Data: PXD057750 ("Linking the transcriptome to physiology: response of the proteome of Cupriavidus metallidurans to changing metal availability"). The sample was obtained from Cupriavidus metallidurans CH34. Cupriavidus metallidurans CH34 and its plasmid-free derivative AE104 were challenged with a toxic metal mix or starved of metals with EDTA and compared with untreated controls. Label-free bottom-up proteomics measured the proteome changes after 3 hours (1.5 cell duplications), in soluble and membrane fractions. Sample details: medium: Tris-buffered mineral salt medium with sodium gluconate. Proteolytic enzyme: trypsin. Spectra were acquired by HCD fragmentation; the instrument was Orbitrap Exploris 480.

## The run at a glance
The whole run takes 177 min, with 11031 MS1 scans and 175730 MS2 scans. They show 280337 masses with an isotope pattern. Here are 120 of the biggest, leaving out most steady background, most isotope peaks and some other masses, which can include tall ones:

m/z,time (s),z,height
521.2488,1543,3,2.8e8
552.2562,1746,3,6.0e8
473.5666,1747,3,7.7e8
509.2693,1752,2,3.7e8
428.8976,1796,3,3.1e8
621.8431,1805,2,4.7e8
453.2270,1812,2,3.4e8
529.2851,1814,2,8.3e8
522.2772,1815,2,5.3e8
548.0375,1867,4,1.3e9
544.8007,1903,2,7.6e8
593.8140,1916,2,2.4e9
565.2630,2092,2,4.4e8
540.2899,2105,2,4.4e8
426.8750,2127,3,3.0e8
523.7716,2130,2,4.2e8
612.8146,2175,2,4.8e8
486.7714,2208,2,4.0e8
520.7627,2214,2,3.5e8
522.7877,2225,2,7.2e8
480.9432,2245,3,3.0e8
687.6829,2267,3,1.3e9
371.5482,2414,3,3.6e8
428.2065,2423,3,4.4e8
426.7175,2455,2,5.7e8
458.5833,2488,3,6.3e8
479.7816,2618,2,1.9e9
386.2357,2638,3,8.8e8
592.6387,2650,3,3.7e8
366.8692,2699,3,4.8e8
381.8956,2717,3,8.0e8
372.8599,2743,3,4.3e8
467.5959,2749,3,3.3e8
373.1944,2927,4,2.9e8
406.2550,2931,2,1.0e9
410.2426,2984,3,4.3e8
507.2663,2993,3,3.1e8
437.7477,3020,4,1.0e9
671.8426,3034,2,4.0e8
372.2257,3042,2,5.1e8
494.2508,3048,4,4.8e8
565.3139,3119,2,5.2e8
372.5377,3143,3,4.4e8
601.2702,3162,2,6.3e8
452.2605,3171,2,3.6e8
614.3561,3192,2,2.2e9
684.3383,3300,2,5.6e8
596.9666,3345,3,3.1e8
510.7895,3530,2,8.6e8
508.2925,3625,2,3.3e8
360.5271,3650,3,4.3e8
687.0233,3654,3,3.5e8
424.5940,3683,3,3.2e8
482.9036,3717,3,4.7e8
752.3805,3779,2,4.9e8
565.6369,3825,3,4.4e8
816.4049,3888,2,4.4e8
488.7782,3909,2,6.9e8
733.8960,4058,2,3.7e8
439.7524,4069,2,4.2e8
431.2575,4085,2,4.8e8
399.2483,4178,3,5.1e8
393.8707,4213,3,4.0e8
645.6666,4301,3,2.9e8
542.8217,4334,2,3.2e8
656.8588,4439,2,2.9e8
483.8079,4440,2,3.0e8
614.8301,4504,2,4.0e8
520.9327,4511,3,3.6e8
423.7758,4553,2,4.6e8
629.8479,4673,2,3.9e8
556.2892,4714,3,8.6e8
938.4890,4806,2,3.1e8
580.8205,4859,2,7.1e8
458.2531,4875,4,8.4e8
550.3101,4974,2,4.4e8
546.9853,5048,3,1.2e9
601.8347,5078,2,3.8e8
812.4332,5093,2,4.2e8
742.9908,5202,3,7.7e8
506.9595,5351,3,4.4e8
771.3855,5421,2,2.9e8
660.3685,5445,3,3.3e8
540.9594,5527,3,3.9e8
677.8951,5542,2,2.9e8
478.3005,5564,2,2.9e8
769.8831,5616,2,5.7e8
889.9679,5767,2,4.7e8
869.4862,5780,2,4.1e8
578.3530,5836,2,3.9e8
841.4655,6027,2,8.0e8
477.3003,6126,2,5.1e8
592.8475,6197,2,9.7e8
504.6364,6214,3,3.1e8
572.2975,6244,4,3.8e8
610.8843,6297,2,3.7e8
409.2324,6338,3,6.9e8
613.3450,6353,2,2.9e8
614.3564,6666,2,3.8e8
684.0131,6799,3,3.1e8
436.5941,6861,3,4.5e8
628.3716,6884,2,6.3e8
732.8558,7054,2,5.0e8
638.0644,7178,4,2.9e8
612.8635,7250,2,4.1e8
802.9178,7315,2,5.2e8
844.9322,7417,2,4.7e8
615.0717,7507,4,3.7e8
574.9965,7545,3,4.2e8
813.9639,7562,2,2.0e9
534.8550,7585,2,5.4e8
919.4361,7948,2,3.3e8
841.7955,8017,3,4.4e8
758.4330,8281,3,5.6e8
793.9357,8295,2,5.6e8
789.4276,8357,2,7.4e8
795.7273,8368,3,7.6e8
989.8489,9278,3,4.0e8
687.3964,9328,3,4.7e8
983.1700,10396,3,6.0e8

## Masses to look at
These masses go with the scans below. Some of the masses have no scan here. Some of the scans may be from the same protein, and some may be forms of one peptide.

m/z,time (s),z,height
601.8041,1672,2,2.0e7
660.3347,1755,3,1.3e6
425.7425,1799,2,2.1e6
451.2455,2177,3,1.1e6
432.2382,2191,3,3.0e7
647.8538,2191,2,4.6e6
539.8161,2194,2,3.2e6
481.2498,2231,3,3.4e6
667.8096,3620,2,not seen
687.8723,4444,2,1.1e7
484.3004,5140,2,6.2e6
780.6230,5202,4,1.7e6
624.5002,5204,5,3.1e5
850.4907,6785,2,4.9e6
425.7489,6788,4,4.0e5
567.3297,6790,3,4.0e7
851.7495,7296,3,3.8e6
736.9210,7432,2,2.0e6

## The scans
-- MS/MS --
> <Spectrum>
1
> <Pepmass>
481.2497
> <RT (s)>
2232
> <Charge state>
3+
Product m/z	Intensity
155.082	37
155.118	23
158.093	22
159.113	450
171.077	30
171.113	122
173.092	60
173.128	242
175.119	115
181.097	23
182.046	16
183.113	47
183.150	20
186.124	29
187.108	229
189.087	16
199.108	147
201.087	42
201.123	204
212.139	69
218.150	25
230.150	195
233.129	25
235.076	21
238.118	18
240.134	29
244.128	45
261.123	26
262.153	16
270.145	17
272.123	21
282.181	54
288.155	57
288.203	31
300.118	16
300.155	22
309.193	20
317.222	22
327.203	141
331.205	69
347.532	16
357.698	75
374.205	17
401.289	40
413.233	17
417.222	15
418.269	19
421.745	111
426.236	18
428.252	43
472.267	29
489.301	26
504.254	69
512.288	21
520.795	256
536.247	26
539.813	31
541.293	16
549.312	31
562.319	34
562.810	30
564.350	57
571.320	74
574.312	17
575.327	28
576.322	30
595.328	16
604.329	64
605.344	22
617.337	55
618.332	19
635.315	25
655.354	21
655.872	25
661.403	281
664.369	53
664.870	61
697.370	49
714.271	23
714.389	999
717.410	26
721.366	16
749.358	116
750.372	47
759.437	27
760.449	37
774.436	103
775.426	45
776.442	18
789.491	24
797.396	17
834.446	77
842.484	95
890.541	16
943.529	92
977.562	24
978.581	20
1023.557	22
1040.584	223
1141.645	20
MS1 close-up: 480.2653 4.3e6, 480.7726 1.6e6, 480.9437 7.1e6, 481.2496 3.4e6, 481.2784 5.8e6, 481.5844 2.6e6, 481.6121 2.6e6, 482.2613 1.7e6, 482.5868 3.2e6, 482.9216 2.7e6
Best match: M[Oxidation]SETSTKPYLIR
Estimated confidence: probable
Source protein: ClpXP protease specificity-enhancing factor (sspB, Q1LIC8)
Peak annotations: 158.093: y1-17, 171.077: b2-64, 175.119: y1, 235.076: b2, 288.203: y2, 300.118: b3-64, 331.205: y5^2, 401.289: y3, 489.301: y8^2, 539.813: y9^2, 564.350: y4, 595.328: y10-18^2, 604.329: y10^2, 661.403: y5, 721.366: precursor^2, 789.491: y6, 890.541: y7, 977.562: y8
Another precursor seems to contribute: ISVTPTKPLSNQR, 3+, precursor 480.94. Ions: 201.123: b2, 417.222: y3, 504.254: y4, 617.337: y5, 714.389: y6, 842.484: y7, 943.529: y8, 1040.584: y9

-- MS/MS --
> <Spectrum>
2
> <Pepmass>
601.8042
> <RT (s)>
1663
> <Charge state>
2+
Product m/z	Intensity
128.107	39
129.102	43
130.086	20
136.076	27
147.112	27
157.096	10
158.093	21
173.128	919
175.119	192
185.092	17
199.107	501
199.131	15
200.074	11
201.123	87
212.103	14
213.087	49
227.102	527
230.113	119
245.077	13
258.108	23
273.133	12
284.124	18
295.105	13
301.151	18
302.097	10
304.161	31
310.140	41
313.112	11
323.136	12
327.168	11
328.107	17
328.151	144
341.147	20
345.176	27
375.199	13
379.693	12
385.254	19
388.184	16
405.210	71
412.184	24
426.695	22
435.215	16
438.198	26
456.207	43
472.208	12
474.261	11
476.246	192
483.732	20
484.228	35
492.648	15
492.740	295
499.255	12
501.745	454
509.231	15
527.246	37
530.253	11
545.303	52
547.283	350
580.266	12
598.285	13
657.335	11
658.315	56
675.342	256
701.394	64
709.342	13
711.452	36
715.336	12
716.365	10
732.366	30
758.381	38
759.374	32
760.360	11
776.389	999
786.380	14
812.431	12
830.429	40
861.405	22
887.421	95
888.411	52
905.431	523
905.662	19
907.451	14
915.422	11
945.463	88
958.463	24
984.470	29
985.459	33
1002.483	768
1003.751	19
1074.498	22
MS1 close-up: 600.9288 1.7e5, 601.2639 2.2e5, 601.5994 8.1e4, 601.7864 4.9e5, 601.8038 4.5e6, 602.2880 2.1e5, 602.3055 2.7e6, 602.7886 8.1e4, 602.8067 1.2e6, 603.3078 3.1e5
Best match: SIPETQAATER
Estimated confidence: secure
Source protein: ClpXP protease specificity-enhancing factor (sspB, Q1LIC8)
Peak annotations: 158.093: y1-17, 173.128: a2, 175.119: y1, 199.107: internal-PE-28, 201.123: b2, 212.103: internal-TQ-18, 227.102: internal-PE, 230.113: internal-TQ, 301.151: internal-TQA, 304.161: y2, 310.140: internal-PET-18, 328.151: internal-PET, 379.693: y7-18^2, 388.184: y3-17, 405.210: y3, 456.207: internal-PETQ, 476.246: y4, 492.740: y9-18^2, 501.745: y9^2, 527.246: internal-PETQA, 530.253: y5-17, 547.283: y5, 598.285: internal-PETQAA, 657.335: y6-18, 658.315: y6-17, 675.342: y6, 758.381: y7-18, 776.389: y7, 887.421: y8-18, 888.411: y8-17, 905.431: y8, 984.470: y9-18, 985.459: y9-17, 1002.483: y9

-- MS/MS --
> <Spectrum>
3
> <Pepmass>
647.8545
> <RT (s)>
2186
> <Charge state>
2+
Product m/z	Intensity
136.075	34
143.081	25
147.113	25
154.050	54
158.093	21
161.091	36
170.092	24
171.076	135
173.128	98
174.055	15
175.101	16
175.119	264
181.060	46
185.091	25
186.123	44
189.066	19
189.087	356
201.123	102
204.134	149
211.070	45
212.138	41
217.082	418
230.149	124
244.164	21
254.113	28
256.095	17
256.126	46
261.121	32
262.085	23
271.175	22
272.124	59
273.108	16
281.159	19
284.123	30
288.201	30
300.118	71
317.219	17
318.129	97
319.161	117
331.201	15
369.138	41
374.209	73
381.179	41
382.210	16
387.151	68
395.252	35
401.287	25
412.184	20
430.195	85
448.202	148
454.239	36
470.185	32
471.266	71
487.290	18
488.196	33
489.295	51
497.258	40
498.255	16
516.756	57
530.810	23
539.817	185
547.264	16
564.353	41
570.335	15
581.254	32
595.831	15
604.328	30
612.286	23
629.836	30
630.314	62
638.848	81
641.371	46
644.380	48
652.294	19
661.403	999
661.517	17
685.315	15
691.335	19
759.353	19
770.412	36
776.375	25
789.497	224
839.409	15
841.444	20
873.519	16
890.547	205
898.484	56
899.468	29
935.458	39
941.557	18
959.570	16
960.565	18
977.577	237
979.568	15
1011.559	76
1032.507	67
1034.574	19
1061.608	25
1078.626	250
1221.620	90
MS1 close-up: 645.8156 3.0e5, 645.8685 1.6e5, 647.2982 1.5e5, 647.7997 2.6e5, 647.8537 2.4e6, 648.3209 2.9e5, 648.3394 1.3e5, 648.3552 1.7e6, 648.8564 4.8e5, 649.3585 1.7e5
Relative to scan 1, this peptide measures about 147.03 Da lighter. Recurring here: that scan's y4, y5, y5^2, y6, y7, y8, y8^2 and y9^2.
Best match: SETSTKPYLIR
Estimated confidence: secure
Source protein: ClpXP protease specificity-enhancing factor (sspB, Q1LIC8)
Peak annotations: 136.075: immonium Y, 158.093: y1-17, 175.119: y1, 189.087: a2, 212.138: internal-TK-18, 217.082: b2, 230.149: internal-TK, 261.121: internal-PY, 271.175: y2-17, 288.201: y2, 300.118: b3-18, 318.129: b3, 331.201: y5^2, 374.209: internal-PYL, 387.151: b4-18, 395.252: y6^2, 401.287: y3, 487.290: internal-PYLI, 488.196: b5-18, 489.295: y8^2, 530.810: y9-18^2, 539.817: y9^2, 564.353: y4, 595.831: y10-17^2, 638.848: precursor-18^2, 644.380: y5-17, 661.403: y5, 789.497: y6, 873.519: y7-17, 890.547: y7, 959.570: y8-18, 960.565: y8-18 13C, 977.577: y8, 1061.608: y9-17, 1078.626: y9

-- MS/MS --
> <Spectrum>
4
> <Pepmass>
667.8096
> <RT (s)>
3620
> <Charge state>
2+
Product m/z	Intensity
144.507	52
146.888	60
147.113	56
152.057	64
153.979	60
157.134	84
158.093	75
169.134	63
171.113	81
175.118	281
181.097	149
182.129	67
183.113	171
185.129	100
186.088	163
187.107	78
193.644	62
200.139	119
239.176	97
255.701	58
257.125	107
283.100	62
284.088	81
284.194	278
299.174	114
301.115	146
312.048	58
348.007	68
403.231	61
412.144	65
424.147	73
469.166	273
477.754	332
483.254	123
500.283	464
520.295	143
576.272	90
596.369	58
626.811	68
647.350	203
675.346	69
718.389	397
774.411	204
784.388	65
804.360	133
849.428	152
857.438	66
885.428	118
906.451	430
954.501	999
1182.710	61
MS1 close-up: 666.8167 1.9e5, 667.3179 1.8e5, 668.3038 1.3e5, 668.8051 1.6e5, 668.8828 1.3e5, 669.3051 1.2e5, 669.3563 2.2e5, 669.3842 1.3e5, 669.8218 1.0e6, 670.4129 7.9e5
Best match: ENGQGMAFPVER
Estimated confidence: secure
Source protein: ClpXP protease specificity-enhancing factor (sspB, Q1LIC8)
Peak annotations: 158.093: y1-17, 175.118: y1, 283.100: b3-18, 284.088: b3-17, 301.115: b3, 403.231: y3, 412.144: b4-17, 469.166: b5-17, 483.254: y4-17, 500.283: y4, 647.350: y5, 718.389: y6, 849.428: y7, 906.451: y8

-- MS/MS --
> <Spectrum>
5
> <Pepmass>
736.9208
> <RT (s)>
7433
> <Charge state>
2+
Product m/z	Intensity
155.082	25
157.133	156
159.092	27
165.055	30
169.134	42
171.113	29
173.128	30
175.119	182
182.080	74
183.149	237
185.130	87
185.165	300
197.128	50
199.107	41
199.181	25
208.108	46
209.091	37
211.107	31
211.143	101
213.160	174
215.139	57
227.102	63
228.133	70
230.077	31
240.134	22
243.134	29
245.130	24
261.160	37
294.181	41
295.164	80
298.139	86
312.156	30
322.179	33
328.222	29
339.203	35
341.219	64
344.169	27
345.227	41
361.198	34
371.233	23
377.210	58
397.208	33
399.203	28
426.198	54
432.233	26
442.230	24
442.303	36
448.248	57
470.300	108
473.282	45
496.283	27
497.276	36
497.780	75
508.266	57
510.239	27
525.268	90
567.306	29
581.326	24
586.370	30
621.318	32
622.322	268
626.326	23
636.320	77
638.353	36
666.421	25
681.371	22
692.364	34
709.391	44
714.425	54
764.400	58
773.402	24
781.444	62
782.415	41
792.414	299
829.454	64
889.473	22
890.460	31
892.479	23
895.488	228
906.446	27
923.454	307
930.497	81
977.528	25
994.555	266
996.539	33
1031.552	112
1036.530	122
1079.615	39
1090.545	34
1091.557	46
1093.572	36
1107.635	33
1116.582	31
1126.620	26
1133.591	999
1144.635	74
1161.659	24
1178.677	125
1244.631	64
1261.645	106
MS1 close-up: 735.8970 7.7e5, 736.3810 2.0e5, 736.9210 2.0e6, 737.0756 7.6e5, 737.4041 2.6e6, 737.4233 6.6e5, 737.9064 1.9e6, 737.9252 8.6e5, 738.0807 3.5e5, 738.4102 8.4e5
Best match: KIEVPVDNVLAIY
Estimated confidence: secure
Source protein: ClpXP protease specificity-enhancing factor (sspB, Q1LIC8)
Peak annotations: 182.080: y1, 295.164: y2, 371.233: b3, 442.303: a4, 448.248: b8^2, 470.300: b4, 497.780: b9^2, 581.326: b11-17^2, 666.421: b6, 781.444: b7, 889.473: y8-17, 895.488: b8, 977.528: b9-17, 994.555: b9, 1107.635: b10, 1161.659: b11-17, 1178.677: b11

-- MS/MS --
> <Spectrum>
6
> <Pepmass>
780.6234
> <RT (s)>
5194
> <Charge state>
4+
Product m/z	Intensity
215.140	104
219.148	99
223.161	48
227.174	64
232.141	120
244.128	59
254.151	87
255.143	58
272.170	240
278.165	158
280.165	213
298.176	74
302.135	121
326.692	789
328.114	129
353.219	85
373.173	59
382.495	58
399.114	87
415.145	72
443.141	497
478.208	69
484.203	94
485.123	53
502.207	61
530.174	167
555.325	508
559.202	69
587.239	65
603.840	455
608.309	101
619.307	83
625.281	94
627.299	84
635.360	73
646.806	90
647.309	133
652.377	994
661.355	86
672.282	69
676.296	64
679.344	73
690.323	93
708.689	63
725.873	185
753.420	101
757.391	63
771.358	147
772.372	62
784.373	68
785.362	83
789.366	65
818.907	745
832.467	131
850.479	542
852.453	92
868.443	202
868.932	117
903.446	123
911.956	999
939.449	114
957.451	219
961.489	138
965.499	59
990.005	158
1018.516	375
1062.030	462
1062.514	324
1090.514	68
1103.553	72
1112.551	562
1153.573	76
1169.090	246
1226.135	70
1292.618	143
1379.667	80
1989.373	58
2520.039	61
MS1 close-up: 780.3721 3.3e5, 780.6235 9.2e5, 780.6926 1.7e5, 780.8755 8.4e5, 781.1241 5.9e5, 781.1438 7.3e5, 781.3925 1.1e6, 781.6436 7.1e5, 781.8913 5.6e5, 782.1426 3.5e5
Best match: LASVDSDTPAPVTAEEGVSPDDDPTPPSVPR at M+1
Estimated confidence: probable
Source protein: ClpXP protease specificity-enhancing factor (sspB, Q1LIC8)
Peak annotations: 244.128: internal-GVS, 254.151: b3-18, 255.143: y2-17, 272.170: y2, 278.165: y5^2, 280.165: internal-PVT-18, 298.176: internal-PVT, 302.135: internal-SVD, 326.692: y6^2, 328.114: internal-PDD, 353.219: b4-18, 373.173: internal-ASVD, 415.145: internal-SPDD, 443.141: internal-PDDD, 555.325: y5, 627.299: internal-PVTAEE, 635.360: y6-17, 646.806: y12^2, 647.309: y12^2 13C, 652.377: y6, 690.323: y13^2, 753.420: y7, 771.358: b8-18, 789.366: b8, 832.467: y8-18, 850.479: y8, 939.449: b10-18, 957.451: b10, 965.499: y9, 1062.514: y10-18, 1153.573: b12, 1292.618: y12

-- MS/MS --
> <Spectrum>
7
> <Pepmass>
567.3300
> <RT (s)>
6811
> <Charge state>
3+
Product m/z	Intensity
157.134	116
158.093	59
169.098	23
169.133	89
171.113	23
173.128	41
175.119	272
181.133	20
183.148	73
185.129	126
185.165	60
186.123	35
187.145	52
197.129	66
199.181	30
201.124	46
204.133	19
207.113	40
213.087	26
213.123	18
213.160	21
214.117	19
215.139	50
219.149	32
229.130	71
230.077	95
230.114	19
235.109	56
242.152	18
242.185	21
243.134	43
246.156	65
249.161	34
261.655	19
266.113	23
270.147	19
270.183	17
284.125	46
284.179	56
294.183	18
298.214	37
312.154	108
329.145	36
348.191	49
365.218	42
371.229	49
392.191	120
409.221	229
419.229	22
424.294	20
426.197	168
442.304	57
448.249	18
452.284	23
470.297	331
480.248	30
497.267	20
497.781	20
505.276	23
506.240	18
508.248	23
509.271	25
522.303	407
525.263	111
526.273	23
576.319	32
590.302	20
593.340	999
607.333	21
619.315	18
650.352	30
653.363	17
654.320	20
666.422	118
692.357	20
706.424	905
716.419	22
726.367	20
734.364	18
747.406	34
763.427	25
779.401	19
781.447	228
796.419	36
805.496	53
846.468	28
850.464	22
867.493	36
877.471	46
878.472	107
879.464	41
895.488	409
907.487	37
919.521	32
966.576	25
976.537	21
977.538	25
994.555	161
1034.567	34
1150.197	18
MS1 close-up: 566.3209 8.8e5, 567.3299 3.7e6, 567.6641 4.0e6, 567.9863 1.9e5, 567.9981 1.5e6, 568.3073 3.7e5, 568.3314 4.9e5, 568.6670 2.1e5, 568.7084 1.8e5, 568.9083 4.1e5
Compared with scan 5, this peptide measures about 227.14 Da heavier. Shared peaks include that scan's b3, b4, b6, b7, b8, b8^2, b9 and b9^2. Moved by the same mass: scan 5's y1 to 409.221 (y3 here), y2 to 522.303 (y4 here).
Best match: KIEVPVDNVLAIYAR
Estimated confidence: secure
Source protein: ClpXP protease specificity-enhancing factor (sspB, Q1LIC8)
Peak annotations: 157.134: internal-LA-28, 158.093: y1-17, 169.133: internal-VP-28, 175.119: y1, 185.129: internal-LA, 185.165: internal-VL-28, 186.123: internal-NV-28, 197.129: internal-VP, 207.113: internal-YA-28, 213.160: internal-VL, 214.117: internal-NV, 215.139: internal-IE-28, 229.130: y2-17, 230.077: internal-DN, 235.109: internal-YA, 242.185: b2, 243.134: internal-IE, 246.156: y2, 261.655: y4^2, 284.179: b5^2, 298.214: internal-LAI, 312.154: internal-PVD, 329.145: internal-VDN, 348.191: internal-AIY, 371.229: b3, 392.191: y3-17, 409.221: y3, 419.229: internal-AIYA, 426.197: internal-PVDN, 442.304: a4, 448.249: b8^2, 452.284: b4-18, 470.297: b4, 497.781: b9^2, 505.276: y4-17, 509.271: y9-17^2, 522.303: y4, 525.263: internal-PVDNV, 576.319: y5-17, 593.340: y5, 607.333: y11-17^2, 666.422: b6, 706.424: y6, 763.427: b14^2, 781.447: b7, 805.496: y7, 867.493: a8, 877.471: b8-18, 878.472: b8-17, 895.488: b8, 976.537: b9-18, 977.538: b9-17, 994.555: b9, 1034.567: y9

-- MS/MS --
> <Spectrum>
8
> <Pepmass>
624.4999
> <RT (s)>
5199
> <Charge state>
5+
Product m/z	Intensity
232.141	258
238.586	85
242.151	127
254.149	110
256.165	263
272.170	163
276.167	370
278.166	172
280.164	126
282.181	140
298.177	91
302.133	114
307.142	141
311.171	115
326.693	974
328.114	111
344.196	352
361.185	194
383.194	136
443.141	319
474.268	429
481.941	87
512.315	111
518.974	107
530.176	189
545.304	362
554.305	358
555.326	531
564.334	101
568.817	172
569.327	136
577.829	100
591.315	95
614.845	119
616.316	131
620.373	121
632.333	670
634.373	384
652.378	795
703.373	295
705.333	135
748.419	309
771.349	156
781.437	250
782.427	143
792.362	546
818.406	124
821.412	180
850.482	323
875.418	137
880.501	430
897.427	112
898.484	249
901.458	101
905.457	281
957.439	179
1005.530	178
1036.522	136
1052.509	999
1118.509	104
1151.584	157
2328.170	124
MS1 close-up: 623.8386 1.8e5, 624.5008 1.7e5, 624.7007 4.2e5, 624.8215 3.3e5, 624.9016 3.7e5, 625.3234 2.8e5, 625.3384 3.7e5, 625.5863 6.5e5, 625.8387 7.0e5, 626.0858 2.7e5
Best match: LASVDSDTPAPVTAEEGVSPDDDPTPPSVPR
Estimated confidence: uncertain
Source protein: ClpXP protease specificity-enhancing factor (sspB, Q1LIC8), if the peptide is right
Peak annotations: 254.149: b3-18, 272.170: y2, 278.166: y5^2, 280.164: internal-PVT-18, 298.177: internal-PVT, 302.133: internal-SVD, 326.693: y6^2, 328.114: internal-PDD, 383.194: internal-TPPS, 443.141: internal-PDDD, 555.326: y5, 634.373: y6-18, 652.378: y6, 771.349: b8-18, 850.482: y8, 897.427: y17^2, 957.439: b10
Another precursor seems to contribute: RIEIGKENTIIIDGAGDASAIEGR, 4+, precursor 625.34. Ions: 232.141: y2, 361.185: y3, 474.268: y4, 512.315: b4, 545.304: y5, 632.333: y6, 703.373: y7, 818.406: y8, 875.418: y9, 1118.509: y12

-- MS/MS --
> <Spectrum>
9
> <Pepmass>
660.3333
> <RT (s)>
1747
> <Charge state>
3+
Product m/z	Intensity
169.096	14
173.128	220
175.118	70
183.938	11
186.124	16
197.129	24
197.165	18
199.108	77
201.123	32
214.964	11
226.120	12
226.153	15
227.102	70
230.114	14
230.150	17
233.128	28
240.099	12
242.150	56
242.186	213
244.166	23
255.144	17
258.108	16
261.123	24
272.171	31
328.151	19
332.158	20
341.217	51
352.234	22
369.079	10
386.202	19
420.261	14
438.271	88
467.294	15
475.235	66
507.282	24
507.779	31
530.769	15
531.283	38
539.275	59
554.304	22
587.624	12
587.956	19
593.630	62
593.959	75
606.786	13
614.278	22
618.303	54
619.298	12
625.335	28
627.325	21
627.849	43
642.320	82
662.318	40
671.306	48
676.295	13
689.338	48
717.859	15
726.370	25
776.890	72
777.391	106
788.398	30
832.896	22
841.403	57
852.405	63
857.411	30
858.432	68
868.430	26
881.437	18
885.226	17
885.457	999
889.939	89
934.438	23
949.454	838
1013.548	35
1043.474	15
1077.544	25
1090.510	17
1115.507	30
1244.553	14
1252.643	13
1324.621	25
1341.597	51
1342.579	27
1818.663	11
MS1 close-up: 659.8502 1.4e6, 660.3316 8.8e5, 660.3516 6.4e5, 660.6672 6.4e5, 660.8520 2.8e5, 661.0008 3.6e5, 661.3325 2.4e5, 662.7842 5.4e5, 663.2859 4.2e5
Relative to scan 2, the neutral mass is about 776.38 Da heavier. Shared peaks include that scan's b2. Shifted by that mass, divided by the ion's charge: scan 2's y4 to 1252.643 (y11 here), y9^2 to 889.939 (y16^2 here).
Best match: SIPETQAATERENNPPPK
Estimated confidence: probable
Source protein: ClpXP protease specificity-enhancing factor (sspB, Q1LIC8)
Peak annotations: 173.128: a2, 201.123: b2, 226.153: y2-18, 244.166: y2, 341.217: y3, 420.261: y4-18, 438.271: y4, 593.630: y16^3, 593.959: y16^3 13C, 618.303: y11-17^2, 717.859: y13-17^2, 726.370: y13^2, 776.890: y14^2, 777.391: y7-18, 832.896: y15-17^2, 841.403: y15^2, 868.430: b16^2, 881.437: b9-18, 889.939: y16^2, 1252.643: y11

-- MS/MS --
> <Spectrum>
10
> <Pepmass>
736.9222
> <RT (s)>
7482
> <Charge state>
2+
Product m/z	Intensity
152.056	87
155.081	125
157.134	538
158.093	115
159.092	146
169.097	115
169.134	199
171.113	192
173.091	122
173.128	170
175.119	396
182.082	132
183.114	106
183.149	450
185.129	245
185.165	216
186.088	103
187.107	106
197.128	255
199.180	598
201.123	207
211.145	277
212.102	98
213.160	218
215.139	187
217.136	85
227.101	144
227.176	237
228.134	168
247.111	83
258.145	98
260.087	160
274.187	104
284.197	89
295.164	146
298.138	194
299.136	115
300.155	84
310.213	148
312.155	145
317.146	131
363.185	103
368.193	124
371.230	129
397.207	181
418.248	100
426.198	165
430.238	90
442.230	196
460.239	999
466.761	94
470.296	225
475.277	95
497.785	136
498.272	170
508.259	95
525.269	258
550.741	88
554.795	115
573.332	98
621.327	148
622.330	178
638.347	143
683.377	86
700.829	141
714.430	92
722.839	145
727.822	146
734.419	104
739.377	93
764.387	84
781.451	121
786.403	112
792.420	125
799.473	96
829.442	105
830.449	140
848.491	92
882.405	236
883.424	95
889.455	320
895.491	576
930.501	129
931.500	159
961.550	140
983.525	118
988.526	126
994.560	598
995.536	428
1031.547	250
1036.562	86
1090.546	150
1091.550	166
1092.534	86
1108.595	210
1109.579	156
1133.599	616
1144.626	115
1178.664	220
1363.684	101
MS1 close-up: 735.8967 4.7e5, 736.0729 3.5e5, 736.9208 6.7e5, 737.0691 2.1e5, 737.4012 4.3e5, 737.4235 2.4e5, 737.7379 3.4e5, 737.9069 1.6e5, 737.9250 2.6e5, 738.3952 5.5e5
Same precursor as scan 5. Shared peaks include scan 5's b3, b4, b7, b8, b9, b9^2, y1 and y2.
Best match: KIEVPVDNVLAIY
Estimated confidence: favoured
Source protein: ClpXP protease specificity-enhancing factor (sspB, Q1LIC8), if the peptide is right
Peak annotations: 182.082: y1, 295.164: y2, 371.230: b3, 470.296: b4, 497.785: b9^2, 781.451: b7, 895.491: b8, 994.560: b9

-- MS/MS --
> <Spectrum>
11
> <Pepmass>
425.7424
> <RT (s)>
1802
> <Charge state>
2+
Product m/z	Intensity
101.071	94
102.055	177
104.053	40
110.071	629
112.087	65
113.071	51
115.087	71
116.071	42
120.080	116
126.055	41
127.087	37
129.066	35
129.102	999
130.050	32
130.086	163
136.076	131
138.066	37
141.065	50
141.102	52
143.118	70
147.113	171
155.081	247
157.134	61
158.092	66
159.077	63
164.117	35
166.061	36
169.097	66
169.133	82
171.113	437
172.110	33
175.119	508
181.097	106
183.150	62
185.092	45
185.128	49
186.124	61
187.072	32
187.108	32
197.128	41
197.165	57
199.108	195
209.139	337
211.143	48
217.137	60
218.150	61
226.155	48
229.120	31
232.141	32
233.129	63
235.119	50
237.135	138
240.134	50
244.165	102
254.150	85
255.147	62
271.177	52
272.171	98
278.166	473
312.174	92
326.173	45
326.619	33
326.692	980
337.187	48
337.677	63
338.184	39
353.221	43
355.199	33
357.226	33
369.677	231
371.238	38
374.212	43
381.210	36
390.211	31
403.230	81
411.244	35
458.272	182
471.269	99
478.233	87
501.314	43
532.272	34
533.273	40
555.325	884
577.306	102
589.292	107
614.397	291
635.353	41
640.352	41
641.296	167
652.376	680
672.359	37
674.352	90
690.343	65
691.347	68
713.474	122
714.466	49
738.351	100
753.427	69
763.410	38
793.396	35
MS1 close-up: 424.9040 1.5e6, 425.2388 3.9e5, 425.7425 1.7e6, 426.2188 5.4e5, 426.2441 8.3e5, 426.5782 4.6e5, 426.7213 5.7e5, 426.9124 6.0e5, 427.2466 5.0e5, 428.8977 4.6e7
Best match: PTPPSVPR
Estimated confidence: secure
Source protein: ClpXP protease specificity-enhancing factor (sspB, Q1LIC8)
Peak annotations: 112.087: immonium R-17, 158.092: y1-17, 171.113: a2, 175.119: y1, 181.097: b2-18, 199.108: b2, 255.147: y2-17, 272.171: y2, 278.166: y5^2, 326.692: y6^2, 371.238: y3, 381.210: internal-PPSV, 458.272: y4, 555.325: y5, 635.353: y6-17, 652.376: y6, 753.427: y7

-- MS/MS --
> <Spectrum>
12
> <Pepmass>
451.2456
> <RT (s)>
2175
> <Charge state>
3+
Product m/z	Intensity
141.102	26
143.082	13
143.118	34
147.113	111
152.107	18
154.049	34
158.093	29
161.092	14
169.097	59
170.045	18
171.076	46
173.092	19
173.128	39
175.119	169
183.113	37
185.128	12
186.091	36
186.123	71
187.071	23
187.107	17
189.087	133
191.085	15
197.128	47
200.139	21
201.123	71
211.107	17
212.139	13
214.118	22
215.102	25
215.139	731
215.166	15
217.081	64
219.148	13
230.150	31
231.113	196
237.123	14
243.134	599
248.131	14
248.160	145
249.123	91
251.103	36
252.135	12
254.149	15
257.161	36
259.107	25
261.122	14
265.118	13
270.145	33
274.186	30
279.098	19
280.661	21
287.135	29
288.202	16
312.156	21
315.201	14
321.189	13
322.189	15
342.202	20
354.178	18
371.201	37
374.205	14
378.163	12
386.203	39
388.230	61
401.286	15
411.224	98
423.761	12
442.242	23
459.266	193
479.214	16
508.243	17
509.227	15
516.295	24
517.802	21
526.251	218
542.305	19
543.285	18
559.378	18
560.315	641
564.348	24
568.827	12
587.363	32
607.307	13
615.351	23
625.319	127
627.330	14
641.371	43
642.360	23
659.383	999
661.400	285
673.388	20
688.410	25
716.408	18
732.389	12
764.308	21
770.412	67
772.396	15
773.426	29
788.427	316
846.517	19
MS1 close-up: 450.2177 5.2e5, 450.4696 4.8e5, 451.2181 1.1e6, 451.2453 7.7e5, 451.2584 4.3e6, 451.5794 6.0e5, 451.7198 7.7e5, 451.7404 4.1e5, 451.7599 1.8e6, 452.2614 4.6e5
Best match: SETSTK[Carbamidomethyl]PYLIR
Estimated confidence: uncertain
Source protein: ClpXP protease specificity-enhancing factor (sspB, Q1LIC8), if the peptide is right
Peak annotations: 158.093: y1-17, 175.119: y1, 189.087: a2, 217.081: b2, 288.202: y2, 401.286: y3, 423.761: y6^2, 517.802: y8^2, 564.348: y4, 661.400: y5, 846.517: y6

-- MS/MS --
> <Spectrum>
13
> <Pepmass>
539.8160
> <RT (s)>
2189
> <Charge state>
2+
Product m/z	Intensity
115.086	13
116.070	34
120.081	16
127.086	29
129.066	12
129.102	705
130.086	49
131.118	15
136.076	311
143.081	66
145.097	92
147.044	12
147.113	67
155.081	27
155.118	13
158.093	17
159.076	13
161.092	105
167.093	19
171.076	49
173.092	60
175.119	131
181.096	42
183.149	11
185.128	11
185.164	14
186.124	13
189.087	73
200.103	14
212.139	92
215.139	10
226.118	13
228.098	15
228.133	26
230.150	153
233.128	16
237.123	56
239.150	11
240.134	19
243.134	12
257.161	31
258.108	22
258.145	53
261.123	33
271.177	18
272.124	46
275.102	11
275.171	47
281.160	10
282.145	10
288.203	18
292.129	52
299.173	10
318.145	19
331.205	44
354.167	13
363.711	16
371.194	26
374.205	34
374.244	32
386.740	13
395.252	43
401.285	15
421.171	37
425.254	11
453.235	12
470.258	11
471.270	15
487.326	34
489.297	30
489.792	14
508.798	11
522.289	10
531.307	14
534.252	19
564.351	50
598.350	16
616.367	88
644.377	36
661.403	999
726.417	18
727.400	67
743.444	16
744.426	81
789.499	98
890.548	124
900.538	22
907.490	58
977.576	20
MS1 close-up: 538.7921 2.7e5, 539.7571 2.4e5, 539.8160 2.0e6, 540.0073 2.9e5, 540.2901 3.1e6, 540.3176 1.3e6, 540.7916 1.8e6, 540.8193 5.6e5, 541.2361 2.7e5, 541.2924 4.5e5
Compared with scan 3, this peptide measures about 216.08 Da lighter. Recurring here: that scan's y4, y5, y5^2, y6, y6^2, y7, y8 and y8^2.
Best match: TSTKPYLIR
Estimated confidence: secure
Source protein: ClpXP protease specificity-enhancing factor (sspB, Q1LIC8)
Peak annotations: 136.076: immonium Y, 158.093: y1-17, 161.092: a2, 171.076: b2-18, 175.119: y1, 189.087: b2, 212.139: internal-TK-18, 230.150: internal-TK, 233.128: internal-PY-28, 258.145: b5^2, 261.123: internal-PY, 271.177: y2-17, 272.124: b3-18, 288.203: y2, 331.205: y5^2, 374.205: internal-PYL, 386.740: y6-17^2, 395.252: y6^2, 401.285: y3, 489.297: y8^2, 531.307: precursor-17^2, 564.351: y4, 644.377: y5-17, 661.403: y5, 789.499: y6, 890.548: y7, 977.576: y8

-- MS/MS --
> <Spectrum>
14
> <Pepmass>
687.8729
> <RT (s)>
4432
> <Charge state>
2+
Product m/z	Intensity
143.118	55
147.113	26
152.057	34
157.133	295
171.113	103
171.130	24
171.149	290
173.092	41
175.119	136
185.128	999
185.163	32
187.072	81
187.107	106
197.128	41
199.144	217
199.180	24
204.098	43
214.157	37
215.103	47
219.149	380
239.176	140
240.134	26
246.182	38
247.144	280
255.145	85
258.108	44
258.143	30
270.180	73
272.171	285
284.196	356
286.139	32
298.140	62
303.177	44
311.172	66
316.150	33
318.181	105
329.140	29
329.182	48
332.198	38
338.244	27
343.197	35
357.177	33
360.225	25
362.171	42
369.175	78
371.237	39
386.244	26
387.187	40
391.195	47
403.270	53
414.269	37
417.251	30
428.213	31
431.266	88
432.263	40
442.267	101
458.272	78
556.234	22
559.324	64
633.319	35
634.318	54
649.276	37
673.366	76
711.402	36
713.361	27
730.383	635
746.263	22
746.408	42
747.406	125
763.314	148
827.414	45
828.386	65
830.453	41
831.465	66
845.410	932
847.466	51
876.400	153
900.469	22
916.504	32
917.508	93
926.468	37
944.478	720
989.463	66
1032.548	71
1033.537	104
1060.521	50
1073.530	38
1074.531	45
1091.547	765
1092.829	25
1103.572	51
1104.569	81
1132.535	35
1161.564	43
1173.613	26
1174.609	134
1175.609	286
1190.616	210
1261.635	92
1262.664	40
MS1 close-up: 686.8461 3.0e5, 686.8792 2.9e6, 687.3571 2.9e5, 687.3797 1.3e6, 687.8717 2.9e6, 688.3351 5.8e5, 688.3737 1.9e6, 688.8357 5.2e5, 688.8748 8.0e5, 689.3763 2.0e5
Best match: IAVFVDGNTSVPR
Estimated confidence: secure
Source protein: ClpXP protease specificity-enhancing factor (sspB, Q1LIC8)
Peak annotations: 143.118: internal-AV-28, 157.133: a2, 171.113: internal-AV, 175.119: y1, 185.128: b2, 187.107: internal-SV, 197.128: internal-VP, 215.103: internal-VD, 219.149: internal-VF-28, 247.144: internal-VF, 255.145: y2-17, 272.171: y2, 284.196: b3, 318.181: internal-AVF, 362.171: internal-FVD, 371.237: y3, 403.270: a4, 417.251: internal-AVFV, 431.266: b4, 458.272: y4, 559.324: y5, 673.366: y6, 713.361: y7-17, 730.383: y7, 828.386: y8-17, 845.410: y8, 926.468: y9-18, 944.478: y9, 1073.530: y10-18, 1074.531: y10-18 13C, 1091.547: y10, 1103.572: b11, 1190.616: y11

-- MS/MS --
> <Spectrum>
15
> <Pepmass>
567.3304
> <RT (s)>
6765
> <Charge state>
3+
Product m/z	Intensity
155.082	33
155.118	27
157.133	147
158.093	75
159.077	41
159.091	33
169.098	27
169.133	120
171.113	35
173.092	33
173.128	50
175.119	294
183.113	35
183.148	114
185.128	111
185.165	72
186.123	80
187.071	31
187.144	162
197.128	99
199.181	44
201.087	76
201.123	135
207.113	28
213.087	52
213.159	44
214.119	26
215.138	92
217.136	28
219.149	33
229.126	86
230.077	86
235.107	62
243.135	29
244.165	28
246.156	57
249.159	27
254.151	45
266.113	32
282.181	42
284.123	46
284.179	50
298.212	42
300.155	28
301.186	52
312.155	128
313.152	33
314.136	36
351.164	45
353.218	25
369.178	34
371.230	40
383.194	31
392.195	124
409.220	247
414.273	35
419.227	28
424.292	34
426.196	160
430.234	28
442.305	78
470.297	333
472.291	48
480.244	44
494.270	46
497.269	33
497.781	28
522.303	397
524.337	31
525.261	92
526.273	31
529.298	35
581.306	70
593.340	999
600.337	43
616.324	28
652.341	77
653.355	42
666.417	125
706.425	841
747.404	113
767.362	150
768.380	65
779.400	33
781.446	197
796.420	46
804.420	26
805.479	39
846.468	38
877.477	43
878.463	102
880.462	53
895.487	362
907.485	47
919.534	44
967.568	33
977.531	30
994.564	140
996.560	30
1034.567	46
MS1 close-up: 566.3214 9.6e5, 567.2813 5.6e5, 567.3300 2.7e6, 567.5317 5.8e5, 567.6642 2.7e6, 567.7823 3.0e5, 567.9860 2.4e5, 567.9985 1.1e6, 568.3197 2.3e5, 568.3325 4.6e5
Same precursor as scan 7. Recurring here: that scan's b9^2, y1, y2, y3, y4, y5, y6 and y9.
Best match: KIEVPVDNVLAIYAR
Estimated confidence: secure
Source protein: ClpXP protease specificity-enhancing factor (sspB, Q1LIC8)
Peak annotations: 157.133: internal-LA-28, 158.093: y1-17, 169.133: internal-VP-28, 175.119: y1, 185.128: internal-LA, 185.165: internal-VL-28, 186.123: internal-NV-28, 197.128: internal-VP, 207.113: internal-YA-28, 213.159: internal-VL, 214.119: internal-NV, 215.138: internal-IE-28, 229.126: y2-17, 230.077: internal-DN, 235.107: internal-YA, 243.135: internal-IE, 246.156: y2, 284.179: b5^2, 298.212: internal-LAI, 312.155: internal-PVD, 353.218: b3-18, 371.230: b3, 392.195: y3-17, 409.220: y3, 419.227: internal-AIYA, 426.196: internal-PVDN, 442.305: a4, 470.297: b4, 497.781: b9^2, 522.303: y4, 593.340: y5, 666.417: b6, 706.425: y6, 781.446: b7, 877.477: b8-18, 878.463: b8-17, 895.487: b8, 919.534: y8, 977.531: b9-17, 994.564: b9, 1034.567: y9

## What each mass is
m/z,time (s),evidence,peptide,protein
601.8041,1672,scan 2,SIPETQAATER,sspB
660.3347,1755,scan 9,SIPETQAATERENNPPPK,sspB
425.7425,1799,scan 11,PTPPSVPR,sspB
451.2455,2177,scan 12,SETSTK[Carbamidomethyl]PYLIR (only a guess),"sspB, if the peptide is right"
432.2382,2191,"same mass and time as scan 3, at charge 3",SETSTKPYLIR,sspB
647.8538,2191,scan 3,SETSTKPYLIR,sspB
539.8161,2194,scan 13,TSTKPYLIR,sspB
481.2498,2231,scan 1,M[Oxidation]SETSTKPYLIR,sspB
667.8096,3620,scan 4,ENGQGMAFPVER,sspB
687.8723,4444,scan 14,IAVFVDGNTSVPR,sspB
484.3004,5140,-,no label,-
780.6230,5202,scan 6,LASVDSDTPAPVTAEEGVSPDDDPTPPSVPR at M+1,sspB
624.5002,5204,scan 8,LASVDSDTPAPVTAEEGVSPDDDPTPPSVPR (uncertain),"sspB, if the peptide is right"
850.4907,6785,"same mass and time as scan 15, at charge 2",KIEVPVDNVLAIYAR,sspB
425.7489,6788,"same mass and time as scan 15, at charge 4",KIEVPVDNVLAIYAR,sspB
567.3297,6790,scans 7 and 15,KIEVPVDNVLAIYAR,sspB
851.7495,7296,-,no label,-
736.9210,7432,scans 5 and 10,KIEVPVDNVLAIY,sspB

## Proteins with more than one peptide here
- Scans 1, 2, 3, 4, 5, 6, 7, 9, 11, 13, 14 and 15: 11 peptides of ClpXP protease specificity-enhancing factor (sspB, Q1LIC8). These scans cover residues 1-12, 27-39 and 78-153 of its 165 residues. Scans 8, 10 and 12 may belong here too.